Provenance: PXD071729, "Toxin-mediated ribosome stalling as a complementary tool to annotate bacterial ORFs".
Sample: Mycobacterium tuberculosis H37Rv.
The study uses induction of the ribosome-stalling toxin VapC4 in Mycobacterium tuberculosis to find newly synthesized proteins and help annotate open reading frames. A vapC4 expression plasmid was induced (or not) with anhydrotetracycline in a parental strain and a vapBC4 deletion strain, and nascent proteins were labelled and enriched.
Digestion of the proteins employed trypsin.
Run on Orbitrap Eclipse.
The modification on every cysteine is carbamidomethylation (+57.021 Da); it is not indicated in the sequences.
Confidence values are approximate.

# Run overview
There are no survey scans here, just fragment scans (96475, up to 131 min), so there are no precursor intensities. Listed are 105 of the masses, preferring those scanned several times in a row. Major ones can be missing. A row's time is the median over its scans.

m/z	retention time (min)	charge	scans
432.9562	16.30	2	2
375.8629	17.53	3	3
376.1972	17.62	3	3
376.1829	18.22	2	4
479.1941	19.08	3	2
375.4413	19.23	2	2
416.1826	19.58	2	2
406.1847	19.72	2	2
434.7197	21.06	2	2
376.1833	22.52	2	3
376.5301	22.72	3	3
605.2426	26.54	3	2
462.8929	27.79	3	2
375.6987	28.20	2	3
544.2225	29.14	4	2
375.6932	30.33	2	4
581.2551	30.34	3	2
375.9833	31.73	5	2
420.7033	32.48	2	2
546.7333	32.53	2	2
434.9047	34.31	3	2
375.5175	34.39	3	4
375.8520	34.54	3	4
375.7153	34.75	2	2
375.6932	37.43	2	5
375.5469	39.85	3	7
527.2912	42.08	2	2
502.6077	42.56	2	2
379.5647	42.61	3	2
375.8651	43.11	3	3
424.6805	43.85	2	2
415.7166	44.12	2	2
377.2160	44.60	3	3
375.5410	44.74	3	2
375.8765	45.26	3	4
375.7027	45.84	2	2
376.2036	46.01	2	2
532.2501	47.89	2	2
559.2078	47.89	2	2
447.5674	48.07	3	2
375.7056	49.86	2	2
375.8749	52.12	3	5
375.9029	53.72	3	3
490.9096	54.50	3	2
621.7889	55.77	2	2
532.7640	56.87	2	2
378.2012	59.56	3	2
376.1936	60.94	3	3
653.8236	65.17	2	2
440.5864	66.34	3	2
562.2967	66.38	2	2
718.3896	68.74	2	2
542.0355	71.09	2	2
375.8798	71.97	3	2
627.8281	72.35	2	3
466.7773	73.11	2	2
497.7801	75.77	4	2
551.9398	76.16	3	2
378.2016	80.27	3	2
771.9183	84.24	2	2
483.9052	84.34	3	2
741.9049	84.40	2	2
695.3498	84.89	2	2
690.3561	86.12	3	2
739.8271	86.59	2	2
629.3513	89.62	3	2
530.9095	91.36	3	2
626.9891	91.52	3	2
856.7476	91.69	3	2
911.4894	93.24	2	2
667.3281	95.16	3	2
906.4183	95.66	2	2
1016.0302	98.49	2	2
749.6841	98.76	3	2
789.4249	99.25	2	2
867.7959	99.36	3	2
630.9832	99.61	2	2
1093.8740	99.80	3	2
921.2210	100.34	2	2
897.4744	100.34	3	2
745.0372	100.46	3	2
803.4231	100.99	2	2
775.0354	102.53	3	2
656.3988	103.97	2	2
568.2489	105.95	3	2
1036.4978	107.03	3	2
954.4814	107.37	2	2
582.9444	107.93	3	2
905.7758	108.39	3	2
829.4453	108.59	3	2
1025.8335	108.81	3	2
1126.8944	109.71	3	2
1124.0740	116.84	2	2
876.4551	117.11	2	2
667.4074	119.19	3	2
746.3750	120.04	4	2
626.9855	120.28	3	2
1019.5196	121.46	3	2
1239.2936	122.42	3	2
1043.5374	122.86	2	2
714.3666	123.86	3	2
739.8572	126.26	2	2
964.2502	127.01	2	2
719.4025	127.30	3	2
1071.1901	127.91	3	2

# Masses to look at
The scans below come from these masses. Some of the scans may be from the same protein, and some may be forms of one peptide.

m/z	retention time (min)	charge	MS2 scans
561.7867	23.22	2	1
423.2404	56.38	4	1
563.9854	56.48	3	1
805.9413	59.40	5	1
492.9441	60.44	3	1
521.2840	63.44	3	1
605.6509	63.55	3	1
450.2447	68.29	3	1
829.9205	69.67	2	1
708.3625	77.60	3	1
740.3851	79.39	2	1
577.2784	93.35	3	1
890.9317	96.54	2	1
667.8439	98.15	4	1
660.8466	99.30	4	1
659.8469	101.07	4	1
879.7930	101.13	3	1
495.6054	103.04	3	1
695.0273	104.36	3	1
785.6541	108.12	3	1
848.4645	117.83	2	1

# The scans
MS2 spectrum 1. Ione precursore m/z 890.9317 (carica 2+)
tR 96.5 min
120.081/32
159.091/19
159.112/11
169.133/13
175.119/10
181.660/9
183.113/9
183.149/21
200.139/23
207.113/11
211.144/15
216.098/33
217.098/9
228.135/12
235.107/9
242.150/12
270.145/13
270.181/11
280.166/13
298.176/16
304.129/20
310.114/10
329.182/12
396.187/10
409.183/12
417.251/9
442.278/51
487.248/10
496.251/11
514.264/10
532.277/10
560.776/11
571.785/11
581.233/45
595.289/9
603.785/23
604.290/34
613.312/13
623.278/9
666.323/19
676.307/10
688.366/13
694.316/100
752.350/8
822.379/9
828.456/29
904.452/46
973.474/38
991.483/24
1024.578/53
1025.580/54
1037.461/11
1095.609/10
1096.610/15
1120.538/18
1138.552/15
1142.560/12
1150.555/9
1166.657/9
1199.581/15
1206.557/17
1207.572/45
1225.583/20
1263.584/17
Labelled peaks: 175.119: y1+ +R; 1206.557: y12+; 603.785: y12++; 1263.584: y13+ +G; 1142.560: y12-CH4SO+; 571.785: y12-CH4SO++; 1199.581: y13-CH4SO+; 623.278: y13-H2O++; 120.081: F immonium; 159.091: W immonium; 604.290: y12++ 13C
Interpretation: LAWFGPPM(+15.99)SAASMATAR
How sure: 35%
Competing matches: LAWFGPPMSAASM(+15.99)ATAR - 20%; something unlisted - 45%
These differ only in where the modification sits.
Source protein: Uncharacterized protein Rv0036c (Rv0036c, P9WM91), if the peptide is right
Likely interfering peptide: AEGDAAGGNQFTGVNLAAPVGTIDPVAR [z=3] - 442.278: y4+; 828.456: y8+; 1024.578: y10+; 1095.609: y11+; 1166.657: y12+

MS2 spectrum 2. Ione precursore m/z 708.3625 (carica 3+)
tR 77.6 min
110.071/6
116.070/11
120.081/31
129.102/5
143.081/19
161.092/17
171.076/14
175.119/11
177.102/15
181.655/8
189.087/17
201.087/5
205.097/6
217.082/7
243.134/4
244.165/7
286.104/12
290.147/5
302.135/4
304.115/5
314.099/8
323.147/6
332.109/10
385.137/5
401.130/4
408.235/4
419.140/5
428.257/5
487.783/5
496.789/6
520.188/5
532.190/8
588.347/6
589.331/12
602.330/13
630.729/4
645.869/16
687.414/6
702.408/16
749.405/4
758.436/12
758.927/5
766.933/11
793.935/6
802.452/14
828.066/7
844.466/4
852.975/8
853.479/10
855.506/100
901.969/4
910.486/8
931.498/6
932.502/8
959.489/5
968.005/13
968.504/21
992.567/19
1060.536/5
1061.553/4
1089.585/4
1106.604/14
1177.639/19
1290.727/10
Labelled peaks: 175.119: y1+ +R; 588.347: y5+; 687.414: y6+ +V; 855.506: y8+ +PA; 428.257: y8++; 992.567: y9+ +H; 496.789: y9++; 1106.604: y10+ +N; 1177.639: y11+ +A; 589.331: y11++; 1290.727: y12+ +L; 645.869: y12++; 702.408: y13++ +I; 766.933: y14++ +E; 802.452: y15++ +A; 852.975: y16++ +T; 910.486: y17++ +D; 968.005: y18++ +D; 189.087: b2+ +ST; 304.115: b3+ +D; 419.140: b4+ +D; 520.188: b5+ +T; 487.783: y9-H2O++; 1089.585: y10-NH3+; 793.935: y15-NH3++; 844.466: y16-NH3++; 901.969: y17-NH3++; 959.489: y18-NH3++; 171.076: b2-H2O+; 286.104: b3-H2O+; 401.130: b4-H2O+; 161.092: a2+; 201.087: int AE; 217.082: int TD; 243.134: int EI; 302.135: int TAE; 314.099: int TDD-H2O; 323.147: int ANH; 332.109: int TDD; 110.071: H immonium; 853.479: y16++ 13C; 968.504: y18++ 13C
Interpretation: STDDTAEILANHPAVTNVVR
How sure: 99%
Competing matches: none
Source protein: Uncharacterized protein Rv3786c (Rv3786c, P9WKW9) (or a close relative)

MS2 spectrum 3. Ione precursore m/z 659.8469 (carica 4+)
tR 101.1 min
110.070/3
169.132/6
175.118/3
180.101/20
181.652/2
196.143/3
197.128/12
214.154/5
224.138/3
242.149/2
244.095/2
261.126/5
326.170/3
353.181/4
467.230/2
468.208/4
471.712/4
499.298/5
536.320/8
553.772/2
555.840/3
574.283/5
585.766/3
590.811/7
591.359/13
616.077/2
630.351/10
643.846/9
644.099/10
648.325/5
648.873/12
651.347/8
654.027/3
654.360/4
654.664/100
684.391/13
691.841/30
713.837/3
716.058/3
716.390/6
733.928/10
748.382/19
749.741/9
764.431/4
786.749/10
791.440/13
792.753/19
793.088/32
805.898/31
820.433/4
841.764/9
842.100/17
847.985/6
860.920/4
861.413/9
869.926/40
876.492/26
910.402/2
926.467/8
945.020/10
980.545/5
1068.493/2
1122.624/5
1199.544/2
Labelled peaks: 175.118: y1+ +R; 499.298: y9++; 555.840: y10++ +L; 591.359: y11++ +A; 648.873: y12++ +D; 684.391: y13++ +A; 733.928: y14++ +V; 791.440: y15++ +D; 847.985: y16++ +L; 876.492: y17++ +G; 945.020: y18++ +H; 630.351: y18+++; 980.545: y19++ +A; 654.027: y19+++; 716.058: y20+++ +W; 749.741: y21+++ +T; 792.753: y22+++ +E; 841.764: y23+++ +M(+15.99); 261.126: b2+ +LM(+15.99); 471.712: b8++; 585.766: b10++ +LD; 197.128: b2-CH4SO+; 326.170: b3-CH4SO+; 643.846: p-CH4SO++++; 242.149: int ALG; 110.070: H immonium; 644.099: p-CH4SO++++ 13C; 654.360: y19+++ 13C; 716.390: y20+++ 13C; 793.088: y22+++ 13C; 842.100: y23+++ 13C
Interpretation: LM(+15.99)ETWAHGLDVADALGVIRPATQR
How sure: 99%
Competing matches: none
Source protein: Uncharacterized protein Rv0036c (Rv0036c, P9WM91)

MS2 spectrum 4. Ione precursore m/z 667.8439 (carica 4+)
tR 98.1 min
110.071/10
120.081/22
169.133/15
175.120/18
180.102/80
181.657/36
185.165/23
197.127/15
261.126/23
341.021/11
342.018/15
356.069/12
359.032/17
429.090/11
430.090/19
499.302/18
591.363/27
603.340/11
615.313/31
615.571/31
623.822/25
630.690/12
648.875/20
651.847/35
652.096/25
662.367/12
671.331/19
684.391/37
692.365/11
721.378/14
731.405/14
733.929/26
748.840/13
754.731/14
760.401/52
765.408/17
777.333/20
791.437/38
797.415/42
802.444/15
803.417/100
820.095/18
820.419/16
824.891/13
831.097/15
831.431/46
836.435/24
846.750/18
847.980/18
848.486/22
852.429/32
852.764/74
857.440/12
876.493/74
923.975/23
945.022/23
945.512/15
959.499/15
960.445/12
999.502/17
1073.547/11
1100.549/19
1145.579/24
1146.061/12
Compared with scan 3, the neutral mass is about 31.99 Da heavier. Shared peaks include scan 3's y11++, y12++, y13++, y14++, y15++, y16++, y17++ and y18++. Moved by the same mass, divided by the ion's charge: that scan's y21+++ to 760.401, y22+++ to 803.417, y23+++ to 852.429.
Labelled peaks: 175.120: y1+ +R; 499.302: y9++; 591.363: y11++ +AL; 648.875: y12++ +D; 684.391: y13++ +A; 733.929: y14++ +V; 791.437: y15++ +D; 847.980: y16++ +L; 876.493: y17++ +G; 945.022: y18++ +H; 760.401: y21+++ +TW(+31.99)A; 803.417: y22+++ +E; 852.429: y23+++ +M(+15.99); 261.126: b2+ +LM(+15.99); 197.127: b2-CH4SO+; 651.847: p-CH4SO++++; 110.071: H immonium; 652.096: p-CH4SO++++ 13C; 848.486: y16++ 13C; 852.764: y23+++ 13C
Interpretation: LM(+15.99)ETW(+31.99)AHGLDVADALGVIRPATQR
How sure: 85%
Competing matches: something unlisted - 15%
Source protein: Uncharacterized protein Rv0036c (Rv0036c, P9WM91)

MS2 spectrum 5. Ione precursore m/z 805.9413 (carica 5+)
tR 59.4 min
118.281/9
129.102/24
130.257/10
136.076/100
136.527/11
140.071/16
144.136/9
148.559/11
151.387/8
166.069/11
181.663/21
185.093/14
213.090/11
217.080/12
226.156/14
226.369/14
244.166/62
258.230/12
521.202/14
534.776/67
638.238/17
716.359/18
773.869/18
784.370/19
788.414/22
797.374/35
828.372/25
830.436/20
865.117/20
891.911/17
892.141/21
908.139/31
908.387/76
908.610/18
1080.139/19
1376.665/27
Labelled peaks: none
Interpretation: none found

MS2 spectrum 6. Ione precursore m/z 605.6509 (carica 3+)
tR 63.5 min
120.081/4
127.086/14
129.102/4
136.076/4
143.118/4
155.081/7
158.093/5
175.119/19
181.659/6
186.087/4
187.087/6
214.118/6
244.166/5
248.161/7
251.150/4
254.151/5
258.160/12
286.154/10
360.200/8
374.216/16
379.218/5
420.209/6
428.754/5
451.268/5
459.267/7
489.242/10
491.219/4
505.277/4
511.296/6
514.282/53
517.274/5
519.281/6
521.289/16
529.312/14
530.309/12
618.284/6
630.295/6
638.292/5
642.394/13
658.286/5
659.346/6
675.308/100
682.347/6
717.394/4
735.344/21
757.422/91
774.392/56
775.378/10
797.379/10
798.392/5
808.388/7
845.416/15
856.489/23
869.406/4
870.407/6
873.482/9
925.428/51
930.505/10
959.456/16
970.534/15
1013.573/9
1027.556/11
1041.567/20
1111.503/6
Labelled peaks: 175.119: y1+ +R; 374.216: y3+ +AQ; 489.242: y4+ +D; 618.284: y5+ +E; 675.308: y6+ +G; 845.416: y8+ +AV; 959.456: y9+ +N; 529.312: b5+; 642.394: b6+ +L; 757.422: b7+ +D; 379.218: b7++; 856.489: b8+ +V; 428.754: b8++; 970.534: b9+ +N; 1041.567: b10+ +A; 521.289: b10++; 158.093: y1-NH3+; 286.154: y2-NH3+; 658.286: y6-NH3+; 511.296: b5-H2O+; 1013.573: a10+; 186.087: int NA; 214.118: int VN
Interpretation: RALSTLDVNAVGEDAQR
How sure: 99%
Competing matches: none
Source protein: Uncharacterized protein Rv0036c (Rv0036c, P9WM91)
Likely interfering peptide: VWGADYVGDTK [z=2] - 248.161: y2+; 420.209: y4+; 519.281: y5+; 682.347: y6+; 925.428: y9+; 1111.503: y10+

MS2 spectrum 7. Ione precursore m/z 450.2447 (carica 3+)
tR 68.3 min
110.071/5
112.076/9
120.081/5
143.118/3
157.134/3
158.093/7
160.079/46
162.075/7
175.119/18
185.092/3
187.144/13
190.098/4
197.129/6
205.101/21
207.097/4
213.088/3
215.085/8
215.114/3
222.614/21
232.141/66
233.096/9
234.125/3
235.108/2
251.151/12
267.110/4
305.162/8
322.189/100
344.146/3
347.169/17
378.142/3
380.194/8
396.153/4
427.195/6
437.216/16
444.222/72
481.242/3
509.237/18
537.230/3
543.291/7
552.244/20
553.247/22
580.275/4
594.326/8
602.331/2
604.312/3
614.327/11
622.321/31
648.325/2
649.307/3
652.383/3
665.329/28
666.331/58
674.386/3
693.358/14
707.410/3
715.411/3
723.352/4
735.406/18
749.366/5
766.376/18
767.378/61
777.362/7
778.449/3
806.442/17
Labelled peaks: 175.119: y1+ +R; 232.141: y2+ +G; 347.169: y3+ +D; 444.222: y4+ +P; 222.614: y4++; 543.291: y5+ +V; 614.327: y6+ +A; 251.151: b2+ +LH; 380.194: b3+ +E; 509.237: b4+ +E; 622.321: b5+ +L; 735.406: b6+ +L; 806.442: b7+ +A; 158.093: y1-NH3+; 215.114: y2-NH3+; 427.195: y4-NH3+; 604.312: b5-H2O+; 481.242: a4+; 594.326: a5+; 707.410: a6+; 778.449: a7+; 378.142: int HEE-H2O; 396.153: int HEE; 110.071: H immonium
Interpretation: LHEELLAVPDGR
How sure: 99%
Competing matches: none
Source protein: Uncharacterized protein Rv0036c (Rv0036c, P9WM91)

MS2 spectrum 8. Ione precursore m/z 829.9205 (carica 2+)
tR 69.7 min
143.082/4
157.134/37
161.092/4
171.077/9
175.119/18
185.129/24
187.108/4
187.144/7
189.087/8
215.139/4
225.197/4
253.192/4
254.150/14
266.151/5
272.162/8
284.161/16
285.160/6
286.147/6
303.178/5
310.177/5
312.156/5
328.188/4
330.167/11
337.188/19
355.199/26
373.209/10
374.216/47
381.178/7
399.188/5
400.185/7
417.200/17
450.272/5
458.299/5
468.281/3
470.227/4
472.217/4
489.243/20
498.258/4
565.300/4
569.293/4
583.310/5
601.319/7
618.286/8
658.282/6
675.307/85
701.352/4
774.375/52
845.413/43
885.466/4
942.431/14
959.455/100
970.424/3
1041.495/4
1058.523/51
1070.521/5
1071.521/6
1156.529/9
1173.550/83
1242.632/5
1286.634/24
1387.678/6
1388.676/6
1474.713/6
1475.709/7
Compared with scan 6, this peptide measures about 156.10 Da lighter. Recurring here: that scan's y1+, y3+, y4+, y5+, y6+, y8+ and y9+. Moved by the same mass: scan 6's b5+ to 373.209 (b4+ here), b7+ to 601.319 (b6+ here), b10+ to 885.466 (b9+ here).
Labelled peaks: 175.119: y1+ +R; 303.178: y2+ +Q; 374.216: y3+ +A; 489.243: y4+ +D; 618.286: y5+ +E; 675.307: y6+ +G; 774.375: y7+ +V; 845.413: y8+ +A; 959.455: y9+ +N; 1058.523: y10+ +V; 1173.550: y11+ +D; 1286.634: y12+ +L; 1387.678: y13+ +T; 1474.713: y14+ +S; 185.129: b2+ +AL; 272.162: b3+ +S; 373.209: b4+ +T; 601.319: b6+ +LD; 885.466: b9+ +VNA; 472.217: y4-NH3+; 658.282: y6-NH3+; 942.431: y9-NH3+; 1041.495: y10-NH3+; 1156.529: y11-NH3+; 254.150: b3-H2O+; 355.199: b4-H2O+; 468.281: b5-H2O+; 583.310: b6-H2O+; 157.134: a2+; 161.092: int ST-CO; 171.077: int ST-H2O; 187.144: int TL-CO; 189.087: int ST; 215.139: int TL; 312.156: int TLD-H2O; 328.188: int LDV; 330.167: int TLD; 400.185: int DVNA; 417.200: int STLD; 1388.676: y13+ 13C; 1475.709: y14+ 13C
Interpretation: ALSTLDVNAVGEDAQR
How sure: 99%
Competing matches: none
Source protein: Uncharacterized protein Rv0036c (Rv0036c, P9WM91)

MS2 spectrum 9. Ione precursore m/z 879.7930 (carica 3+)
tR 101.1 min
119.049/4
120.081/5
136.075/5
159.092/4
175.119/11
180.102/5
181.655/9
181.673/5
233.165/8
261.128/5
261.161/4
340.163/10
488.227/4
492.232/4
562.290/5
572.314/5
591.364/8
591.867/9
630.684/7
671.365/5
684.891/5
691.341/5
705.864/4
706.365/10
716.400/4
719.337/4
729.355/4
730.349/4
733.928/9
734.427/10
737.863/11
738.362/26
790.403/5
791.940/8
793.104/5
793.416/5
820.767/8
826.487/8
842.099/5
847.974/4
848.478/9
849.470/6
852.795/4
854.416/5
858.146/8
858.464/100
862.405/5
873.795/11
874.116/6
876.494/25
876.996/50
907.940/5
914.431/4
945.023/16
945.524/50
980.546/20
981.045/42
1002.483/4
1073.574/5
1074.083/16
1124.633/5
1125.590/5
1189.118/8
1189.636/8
Labelled peaks: 175.119: y1+ +R; 572.314: y5+; 591.364: y11++; 733.928: y14++ +VAD; 847.974: y16++ +LD; 876.494: y17++ +G; 945.023: y18++ +H; 980.546: y19++ +A; 1073.574: y20++ +W; 261.128: b2+ +LM(+15.99); 719.337: b13-H2O++; 873.795: p-NH3+++; 159.092: W immonium; 591.867: y11++ 13C; 734.427: y14++ 13C; 848.478: y16++ 13C; 876.996: y17++ 13C; 945.524: y18++ 13C; 981.045: y19++ 13C; 1074.083: y20++ 13C
Interpretation: LM(+15.99)ETWAHGLDVADALGVIRPATQR with an M+1 precursor
How sure: 90%
Competing matches: none
Source protein: Uncharacterized protein Rv0036c (Rv0036c, P9WM91)

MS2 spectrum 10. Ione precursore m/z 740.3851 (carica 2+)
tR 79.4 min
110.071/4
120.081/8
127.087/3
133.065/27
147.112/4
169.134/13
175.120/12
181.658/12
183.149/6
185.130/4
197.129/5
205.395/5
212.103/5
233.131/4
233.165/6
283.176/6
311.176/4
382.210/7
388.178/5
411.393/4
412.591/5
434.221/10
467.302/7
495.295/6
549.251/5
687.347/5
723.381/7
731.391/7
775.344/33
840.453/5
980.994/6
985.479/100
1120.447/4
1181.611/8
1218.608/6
Labelled peaks: 175.120: y1+ +R; 434.221: y3+ +VC; 549.251: y4+ +D; 775.344: y6+ +PE; 985.479: y8+ +PI; 1181.611: y10+ +PV; 185.130: b2+ +AL; 495.295: b6+; 467.302: a6+; 731.391: p-H2O++; 169.134: int PV-CO; 197.129: int PV; 212.103: int GGP; 311.176: int GGPV
Interpretation: ALGGPVPIPEDVCR
How sure: 99%
Competing matches: none
Source protein: Possible L-fuculose phosphate aldolase FucA (L-fuculose-1-phosphate aldolase) (fucA, P95075)

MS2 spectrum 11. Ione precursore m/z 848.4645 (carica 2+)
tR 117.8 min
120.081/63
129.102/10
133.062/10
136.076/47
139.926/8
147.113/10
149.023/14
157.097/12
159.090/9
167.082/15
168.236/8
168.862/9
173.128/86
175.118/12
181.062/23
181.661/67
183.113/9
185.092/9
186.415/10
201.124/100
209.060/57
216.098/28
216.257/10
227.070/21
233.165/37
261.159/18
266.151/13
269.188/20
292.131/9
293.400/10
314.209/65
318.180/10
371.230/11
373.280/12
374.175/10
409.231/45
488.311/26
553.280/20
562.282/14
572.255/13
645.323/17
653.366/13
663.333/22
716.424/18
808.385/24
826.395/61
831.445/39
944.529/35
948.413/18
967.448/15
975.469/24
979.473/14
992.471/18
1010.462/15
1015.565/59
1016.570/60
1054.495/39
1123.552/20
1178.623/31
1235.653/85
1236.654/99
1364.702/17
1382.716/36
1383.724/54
Labelled peaks: 147.113: y1+ +K; 373.280: y3+ +LL; 488.311: y4+ +D; 716.424: y6+ +EV; 831.445: y7+ +D; 944.529: y8+ +L; 1015.565: y9+ +A; 1178.623: y10+ +Y; 1235.653: y11+ +G; 1382.716: y12+ +F; 201.124: b2+ +SL; 314.209: b3+ +L; 129.102: y1-H2O+; 1364.702: y12-H2O+; 183.113: b2-H2O+; 173.128: a2+; 233.165: int LF-CO; 261.159: int LF; 292.131: int GYA; 318.180: int LFG; 120.081: F immonium; 136.076: Y immonium; 1016.570: y9+ 13C; 1236.654: y11+ 13C; 1383.724: y12+ 13C
Interpretation: SLLFGYALDEVDLLK
How sure: 99%
Competing matches: none
Source protein: Uncharacterized protein Rv3786c (Rv3786c, P9WKW9) (or a close relative)

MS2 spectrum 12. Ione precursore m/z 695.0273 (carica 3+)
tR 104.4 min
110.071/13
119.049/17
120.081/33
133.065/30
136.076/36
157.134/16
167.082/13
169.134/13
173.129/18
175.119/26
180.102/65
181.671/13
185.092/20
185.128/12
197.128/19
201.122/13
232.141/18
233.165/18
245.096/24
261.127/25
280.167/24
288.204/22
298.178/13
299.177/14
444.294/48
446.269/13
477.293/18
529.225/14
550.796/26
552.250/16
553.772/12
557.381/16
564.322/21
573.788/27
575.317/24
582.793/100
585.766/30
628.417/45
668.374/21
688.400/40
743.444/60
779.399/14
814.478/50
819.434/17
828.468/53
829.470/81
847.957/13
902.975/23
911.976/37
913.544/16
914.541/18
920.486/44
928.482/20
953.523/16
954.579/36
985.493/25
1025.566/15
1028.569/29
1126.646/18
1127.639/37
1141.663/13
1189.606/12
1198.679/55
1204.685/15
Relative to scan 3, the neutral mass is about 553.30 Da lighter. The peaks in common include scan 3's b2+, b10++ and y1+. Moved by the same mass, divided by the ion's charge: scan 3's y18++ to 668.374 (y13++ here).
Labelled peaks: 175.119: y1+ +R; 288.204: y2+ +I; 444.294: y4+ +GV; 557.381: y5+ +L; 628.417: y6+ +A; 743.444: y7+ +D; 814.478: y8+ +A; 913.544: y9+ +V; 1028.569: y10+ +D; 1141.663: y11+ +L; 1198.679: y12+ +G; 668.374: y13++ +H; 911.976: y17++; 985.493: y18++ +M(+15.99); 261.127: b2+ +LM(+15.99); 585.766: b10++; 902.975: y17-H2O++; 197.128: b2-CH4SO+; 110.071: H immonium; 914.541: y9+ 13C
Interpretation: LM(+15.99)ETWAHGLDVADALGVIR
How sure: 99%
Competing matches: none
Source protein: Uncharacterized protein Rv0036c (Rv0036c, P9WM91)

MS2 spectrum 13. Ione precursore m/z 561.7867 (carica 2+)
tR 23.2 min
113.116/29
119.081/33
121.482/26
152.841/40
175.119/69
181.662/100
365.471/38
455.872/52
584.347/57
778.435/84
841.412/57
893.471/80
Labelled peaks: 175.119: y1+ +R; 584.347: y5+; 778.435: y7+ +GH; 893.471: y8+ +D
Interpretation: TQDGHVNPVR
How sure: 90%
Competing matches: none
Source protein: Uncharacterized protein Rv3786c (Rv3786c, P9WKW9) (or a close relative)

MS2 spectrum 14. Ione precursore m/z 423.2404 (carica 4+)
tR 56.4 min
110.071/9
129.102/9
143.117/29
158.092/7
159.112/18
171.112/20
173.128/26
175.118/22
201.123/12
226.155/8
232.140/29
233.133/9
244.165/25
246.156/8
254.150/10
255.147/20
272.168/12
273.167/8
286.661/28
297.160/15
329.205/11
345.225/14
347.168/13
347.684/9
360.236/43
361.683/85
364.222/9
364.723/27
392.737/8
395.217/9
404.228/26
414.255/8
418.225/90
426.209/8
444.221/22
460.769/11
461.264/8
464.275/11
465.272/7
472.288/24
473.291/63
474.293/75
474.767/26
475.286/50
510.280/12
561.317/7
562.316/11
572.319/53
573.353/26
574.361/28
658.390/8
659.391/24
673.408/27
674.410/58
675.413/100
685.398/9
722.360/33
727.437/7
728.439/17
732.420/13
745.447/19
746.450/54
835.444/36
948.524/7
Labelled peaks: 360.236: y3+ +GRK; 572.319: y5+ +PD; 286.661: y5++; 464.275: b4+; 297.160: b5++ +E; 722.360: b6+ +E; 361.683: b6++; 835.444: b7+ +L; 418.225: b7++; 948.524: b8+ +L; 474.767: b8++; 510.280: b9++ +A; 129.102: y1-H2O+; 426.209: int PDGR; 110.071: H immonium
Interpretation: GRLHEELLAVPDGRK
How sure: 99%
Competing matches: none
Source protein: Uncharacterized protein Rv0036c (Rv0036c, P9WM91)

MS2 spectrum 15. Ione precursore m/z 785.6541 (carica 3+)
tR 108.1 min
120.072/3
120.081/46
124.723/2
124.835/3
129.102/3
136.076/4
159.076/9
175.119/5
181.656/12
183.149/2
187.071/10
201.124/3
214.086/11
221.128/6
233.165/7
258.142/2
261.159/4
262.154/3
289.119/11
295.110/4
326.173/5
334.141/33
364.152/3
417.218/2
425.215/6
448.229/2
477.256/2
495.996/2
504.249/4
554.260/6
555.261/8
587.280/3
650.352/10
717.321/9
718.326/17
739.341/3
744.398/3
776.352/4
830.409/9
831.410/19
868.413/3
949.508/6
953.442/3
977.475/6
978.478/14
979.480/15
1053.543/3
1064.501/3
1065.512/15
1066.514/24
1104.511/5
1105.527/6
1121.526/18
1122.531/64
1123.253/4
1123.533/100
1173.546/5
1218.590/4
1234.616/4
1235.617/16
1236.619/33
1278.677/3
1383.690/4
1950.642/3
Labelled peaks: none
Interpretation: no reliable match
A peptide near this m/z would explain some peaks: DAFLGSFLYEYSR [z=2] - 175.119: y1+; 187.071: b2+; 334.141: b3+; 425.215: y3+; 504.249: b5+; 554.260: y4+; 717.321: y5+; 830.409: y6+; 977.475: y7+; 1064.501: y8+; 1121.526: y9+; 1234.616: y10+

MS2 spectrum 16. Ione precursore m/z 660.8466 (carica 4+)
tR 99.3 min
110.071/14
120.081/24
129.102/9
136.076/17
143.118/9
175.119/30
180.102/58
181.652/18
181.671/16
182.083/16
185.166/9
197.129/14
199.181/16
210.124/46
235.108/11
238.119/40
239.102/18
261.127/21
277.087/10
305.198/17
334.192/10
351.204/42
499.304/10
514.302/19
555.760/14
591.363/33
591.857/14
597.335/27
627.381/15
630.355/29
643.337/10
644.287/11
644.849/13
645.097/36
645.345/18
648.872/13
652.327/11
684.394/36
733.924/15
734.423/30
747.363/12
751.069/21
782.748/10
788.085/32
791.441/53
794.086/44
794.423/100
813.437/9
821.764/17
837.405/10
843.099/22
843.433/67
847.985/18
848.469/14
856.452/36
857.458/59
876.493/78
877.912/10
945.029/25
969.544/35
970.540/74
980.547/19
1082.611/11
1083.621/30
Relative to scan 3, this peptide measures about 4.00 Da heavier. The peaks in common include scan 3's y13++, y14++, y15++, y16++, y17++, y18++, y18+++ and y19++. Moved by the same mass, divided by the ion's charge: that scan's y21+++ to 751.069, y22+++ to 794.086, y23+++ to 843.099.
Labelled peaks: 175.119: y1+ +R; 499.304: y9++; 591.363: y11++ +AL; 648.872: y12++ +D; 684.394: y13++ +A; 733.924: y14++ +V; 791.441: y15++ +D; 847.985: y16++ +L; 876.493: y17++ +G; 945.029: y18++ +H; 630.355: y18+++; 980.547: y19++ +A; 751.069: y21+++ +TW(+3.99); 794.086: y22+++ +E; 843.099: y23+++ +M(+15.99); 261.127: b2+ +LM(+15.99); 197.129: b2-CH4SO+; 644.849: p-CH4SO++++; 110.071: H immonium; 645.097: p-CH4SO++++ 13C; 645.345: p-CH4SO++++ 13C2; 794.423: y22+++ 13C
Interpretation: LM(+15.99)ETW(+3.99)AHGLDVADALGVIRPATQR
How sure: 85%
Competing matches: something unlisted - 15%
Source protein: Uncharacterized protein Rv0036c (Rv0036c, P9WM91)

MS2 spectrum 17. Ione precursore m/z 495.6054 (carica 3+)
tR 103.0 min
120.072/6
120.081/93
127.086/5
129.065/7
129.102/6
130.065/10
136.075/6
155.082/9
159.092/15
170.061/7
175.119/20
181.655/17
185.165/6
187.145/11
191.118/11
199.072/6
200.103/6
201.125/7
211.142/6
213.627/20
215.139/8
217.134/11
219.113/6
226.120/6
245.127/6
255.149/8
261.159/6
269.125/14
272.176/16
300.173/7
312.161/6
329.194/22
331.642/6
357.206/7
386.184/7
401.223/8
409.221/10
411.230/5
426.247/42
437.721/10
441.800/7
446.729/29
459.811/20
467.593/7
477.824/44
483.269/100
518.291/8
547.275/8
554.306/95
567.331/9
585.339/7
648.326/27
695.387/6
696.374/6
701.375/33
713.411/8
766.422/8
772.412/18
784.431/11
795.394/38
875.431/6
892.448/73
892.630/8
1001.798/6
Labelled peaks: 175.119: y1+ +R; 329.194: y3+ +PG; 426.247: y4+ +P; 213.627: y4++; 483.269: y5+ +G; 554.306: y6+ +A; 701.375: y7+ +F; 772.412: y8+ +A; 300.173: b2+ +WL; 401.223: b3+ +T; 585.339: b5+ +IA; 713.411: b6+ +Q; 784.431: b7+ +A; 312.161: y3-NH3+; 409.221: y4-NH3+; 567.331: b5-H2O+; 695.387: b6-H2O+; 696.374: b6-NH3+; 766.422: b7-H2O+; 272.176: a2+; 127.086: int GP-CO; 129.065: int AG; 155.082: int GP; 187.145: int LT-CO; 191.118: int AF-CO; 200.103: int AQ; 215.139: int LT; 219.113: int AF; 226.120: int AGP; 120.081: F immonium; 159.092: W immonium
Interpretation: WLTIAQAFAGPPGR
How sure: 99%
Competing matches: none
Source protein: Uncharacterized protein Rv0036c (Rv0036c, P9WM91)

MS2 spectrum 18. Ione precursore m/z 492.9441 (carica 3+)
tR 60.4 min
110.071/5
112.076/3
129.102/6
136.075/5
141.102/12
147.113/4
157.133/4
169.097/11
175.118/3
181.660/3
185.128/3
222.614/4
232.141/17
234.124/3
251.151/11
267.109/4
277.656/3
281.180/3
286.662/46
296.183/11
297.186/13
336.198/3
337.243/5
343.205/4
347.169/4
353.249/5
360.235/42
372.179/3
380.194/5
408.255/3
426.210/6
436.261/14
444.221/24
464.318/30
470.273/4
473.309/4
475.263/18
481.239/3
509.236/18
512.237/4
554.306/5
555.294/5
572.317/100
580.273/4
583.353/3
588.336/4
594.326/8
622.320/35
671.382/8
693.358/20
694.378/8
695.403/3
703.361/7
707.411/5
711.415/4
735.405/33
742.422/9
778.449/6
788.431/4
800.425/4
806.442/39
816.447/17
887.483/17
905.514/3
Compared with scan 7, the neutral mass is about 128.10 Da heavier. Shared peaks include scan 7's b2+, b3+, b4+, b5+, b6+ and b7+. Shifted by that mass, divided by the ion's charge: scan 7's y2+ to 360.235 (y3+ here), y3+ to 475.263 (y4+ here), y4+ to 572.317 (y5+ here), y4++ to 286.662 (y5++ here), y5+ to 671.382 (y6+ here).
Labelled peaks: 147.113: y1+ +K; 360.235: y3+ +GR; 475.263: y4+ +D; 572.317: y5+ +P; 286.662: y5++; 671.382: y6+ +V; 336.198: y6++; 742.422: y7+ +A; 251.151: b2+ +LH; 380.194: b3+ +E; 509.236: b4+ +E; 622.320: b5+ +L; 735.405: b6+ +L; 806.442: b7+ +A; 905.514: b8+ +V; 129.102: y1-H2O+; 554.306: y5-H2O+; 555.294: y5-NH3+; 277.656: y5-H2O++; 788.431: b7-H2O+; 481.239: a4+; 594.326: a5+; 707.411: a6+; 778.449: a7+; 157.133: int LA-CO; 185.128: int LA; 267.109: int HE; 372.179: int EEL; 426.210: int PDGR; 110.071: H immonium
Interpretation: LHEELLAVPDGRK
How sure: 99%
Competing matches: none
Source protein: Uncharacterized protein Rv0036c (Rv0036c, P9WM91)

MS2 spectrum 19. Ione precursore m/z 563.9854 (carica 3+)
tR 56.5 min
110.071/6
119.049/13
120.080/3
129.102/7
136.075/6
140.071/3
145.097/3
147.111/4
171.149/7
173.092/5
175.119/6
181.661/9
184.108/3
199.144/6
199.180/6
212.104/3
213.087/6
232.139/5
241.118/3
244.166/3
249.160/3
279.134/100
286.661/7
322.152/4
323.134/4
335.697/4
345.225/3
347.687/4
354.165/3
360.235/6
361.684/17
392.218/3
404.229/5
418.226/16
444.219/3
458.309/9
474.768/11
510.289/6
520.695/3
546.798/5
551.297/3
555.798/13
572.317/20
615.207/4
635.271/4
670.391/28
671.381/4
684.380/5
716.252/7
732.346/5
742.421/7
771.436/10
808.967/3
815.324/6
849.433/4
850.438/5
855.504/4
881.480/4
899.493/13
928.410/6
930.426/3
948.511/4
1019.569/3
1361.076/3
Same neutral mass as scan 14, in a different charge state and at about the same time. Recurring here: that scan's b6++, b7++, b8++, b9++, y3+, y5+ and y5++.
Labelled peaks: 147.111: y1+ +K; 360.235: y3+ +GR; 572.317: y5+ +PD; 286.661: y5++; 671.381: y6+ +V; 742.421: y7+ +A; 855.504: y8+ +L; 361.684: b6++; 418.226: b7++ +L; 474.768: b8++ +L; 1019.569: b9+ +A; 510.289: b9++; 129.102: y1-H2O+; 110.071: H immonium
Interpretation: GRLHEELLAVPDGRK
How sure: 99%
Competing matches: none
Source protein: Uncharacterized protein Rv0036c (Rv0036c, P9WM91)

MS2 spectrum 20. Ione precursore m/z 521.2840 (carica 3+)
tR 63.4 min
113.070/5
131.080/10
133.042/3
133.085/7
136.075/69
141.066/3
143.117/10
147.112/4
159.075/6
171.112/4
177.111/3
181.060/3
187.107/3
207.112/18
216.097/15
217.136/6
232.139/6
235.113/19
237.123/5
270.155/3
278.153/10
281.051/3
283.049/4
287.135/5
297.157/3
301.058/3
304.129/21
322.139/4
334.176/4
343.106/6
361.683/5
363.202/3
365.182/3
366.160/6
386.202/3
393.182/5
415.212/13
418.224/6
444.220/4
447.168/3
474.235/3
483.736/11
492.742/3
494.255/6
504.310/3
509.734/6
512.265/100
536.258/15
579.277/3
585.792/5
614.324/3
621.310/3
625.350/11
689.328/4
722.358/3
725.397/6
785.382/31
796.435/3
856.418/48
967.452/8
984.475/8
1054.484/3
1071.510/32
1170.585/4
Labelled peaks: 232.139: y2+ +GR; 444.220: y4+ +PD; 614.324: y6+ +AV; 297.157: b5++; 722.358: b6+ +E; 361.683: b6++; 418.224: b7++ +L
Interpretation: GRLHEELLAVPDGR
How sure: 35%
Competing matches: something unlisted - 65%
Source protein: Uncharacterized protein Rv0036c (Rv0036c, P9WM91), if the peptide is right
Likely interfering peptide: GTYAVSQACIPHMK [z=3] - 147.112: y1+; 159.075: b2+; 278.153: y2+; 322.139: b3+; 415.212: y3+; 512.265: y4+; 579.277: b6+; 625.350: y5+; 785.382: y6+; 856.418: y7+; 984.475: y8+; 1071.510: y9+

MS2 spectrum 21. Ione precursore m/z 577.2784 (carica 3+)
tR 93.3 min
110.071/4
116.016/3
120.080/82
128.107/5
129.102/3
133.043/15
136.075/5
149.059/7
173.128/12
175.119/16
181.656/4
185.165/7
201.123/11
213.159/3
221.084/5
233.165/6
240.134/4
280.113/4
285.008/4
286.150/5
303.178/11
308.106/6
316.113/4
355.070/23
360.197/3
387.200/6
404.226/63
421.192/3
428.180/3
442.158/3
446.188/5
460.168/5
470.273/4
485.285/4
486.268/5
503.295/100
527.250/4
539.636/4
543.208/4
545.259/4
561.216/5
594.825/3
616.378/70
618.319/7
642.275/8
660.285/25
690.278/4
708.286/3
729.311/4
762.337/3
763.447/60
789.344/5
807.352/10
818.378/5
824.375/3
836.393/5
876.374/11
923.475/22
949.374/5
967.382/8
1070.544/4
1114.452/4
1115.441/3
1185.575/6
Labelled peaks: 175.119: y1+ +R; 303.178: y2+ +Q; 404.226: y3+ +T; 503.295: y4+ +V; 616.378: y5+ +L; 763.447: y6+ +F; 923.475: y7+ +C; 1070.544: y8+ +F; 1185.575: y9+ +D; 201.123: b2+ +VT; 545.259: b6+; 660.285: b7+ +D; 807.352: b8+ +F; 967.382: b9+ +C; 1114.452: b10+ +F; 286.150: y2-NH3+; 387.200: y3-NH3+; 485.285: y4-H2O+; 486.268: y4-NH3+; 240.134: b3-H2O+; 527.250: b6-H2O+; 642.275: b7-H2O+; 789.344: b8-H2O+; 949.374: b9-H2O+; 173.128: a2+; 185.165: int LV-CO; 213.159: int LV; 280.113: int FC-CO; 308.106: int FC; 316.113: int AED; 421.192: int CFL; 120.080: F immonium; 133.043: C(cam) immonium
Interpretation: VTGSAEDFCFLVTQR
How sure: 99%
Competing matches: none
Source protein: Uncharacterized protein Rv0036c (Rv0036c, P9WM91)

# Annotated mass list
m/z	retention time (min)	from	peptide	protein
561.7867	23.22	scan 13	TQDGHVNPVR	Rv3786c (or a close relative)
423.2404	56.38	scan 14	GRLHEELLAVPDGRK	Rv0036c
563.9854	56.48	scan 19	GRLHEELLAVPDGRK	Rv0036c
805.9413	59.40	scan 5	unassigned	-
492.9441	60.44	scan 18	LHEELLAVPDGRK	Rv0036c
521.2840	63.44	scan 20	GRLHEELLAVPDGR (only a guess)	Rv0036c, if the peptide is right
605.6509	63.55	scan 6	RALSTLDVNAVGEDAQR	Rv0036c
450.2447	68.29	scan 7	LHEELLAVPDGR	Rv0036c
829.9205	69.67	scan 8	ALSTLDVNAVGEDAQR	Rv0036c
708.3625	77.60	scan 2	STDDTAEILANHPAVTNVVR	Rv3786c (or a close relative)
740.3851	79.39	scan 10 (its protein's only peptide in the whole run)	ALGGPVPIPEDVCR	fucA (rests on one peptide)
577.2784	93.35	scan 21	VTGSAEDFCFLVTQR	Rv0036c
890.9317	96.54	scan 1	LAWFGPPM(+15.99)SAASMATAR (only a guess)	Rv0036c, if the peptide is right
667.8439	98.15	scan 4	LM(+15.99)ETW(+31.99)AHGLDVADALGVIRPATQR	Rv0036c
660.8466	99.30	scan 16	LM(+15.99)ETW(+3.99)AHGLDVADALGVIRPATQR	Rv0036c
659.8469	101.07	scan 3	LM(+15.99)ETWAHGLDVADALGVIRPATQR	Rv0036c
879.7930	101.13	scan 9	LM(+15.99)ETWAHGLDVADALGVIRPATQR with an M+1 precursor	Rv0036c
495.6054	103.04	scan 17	WLTIAQAFAGPPGR	Rv0036c
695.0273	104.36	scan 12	LM(+15.99)ETWAHGLDVADALGVIR	Rv0036c
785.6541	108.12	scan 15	unassigned	-
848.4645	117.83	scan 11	SLLFGYALDEVDLLK	Rv3786c (or a close relative)

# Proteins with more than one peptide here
- Scans 2, 11 and 13: 3 peptides of Uncharacterized protein Rv3786c (Rv3786c, P9WKW9). These scans cover residues 37-56, 221-235 and 362-371 of its 407 residues. Each could also come from a close relative.
- Scans 3, 4, 6, 7, 8, 9, 12, 14, 16, 17, 18, 19 and 21: 9 peptides of Uncharacterized protein Rv0036c (Rv0036c, P9WM91). These scans cover residues 104-118, 136-159 and 210-255 of its 257 residues. Scans 1 and 20 may belong here too.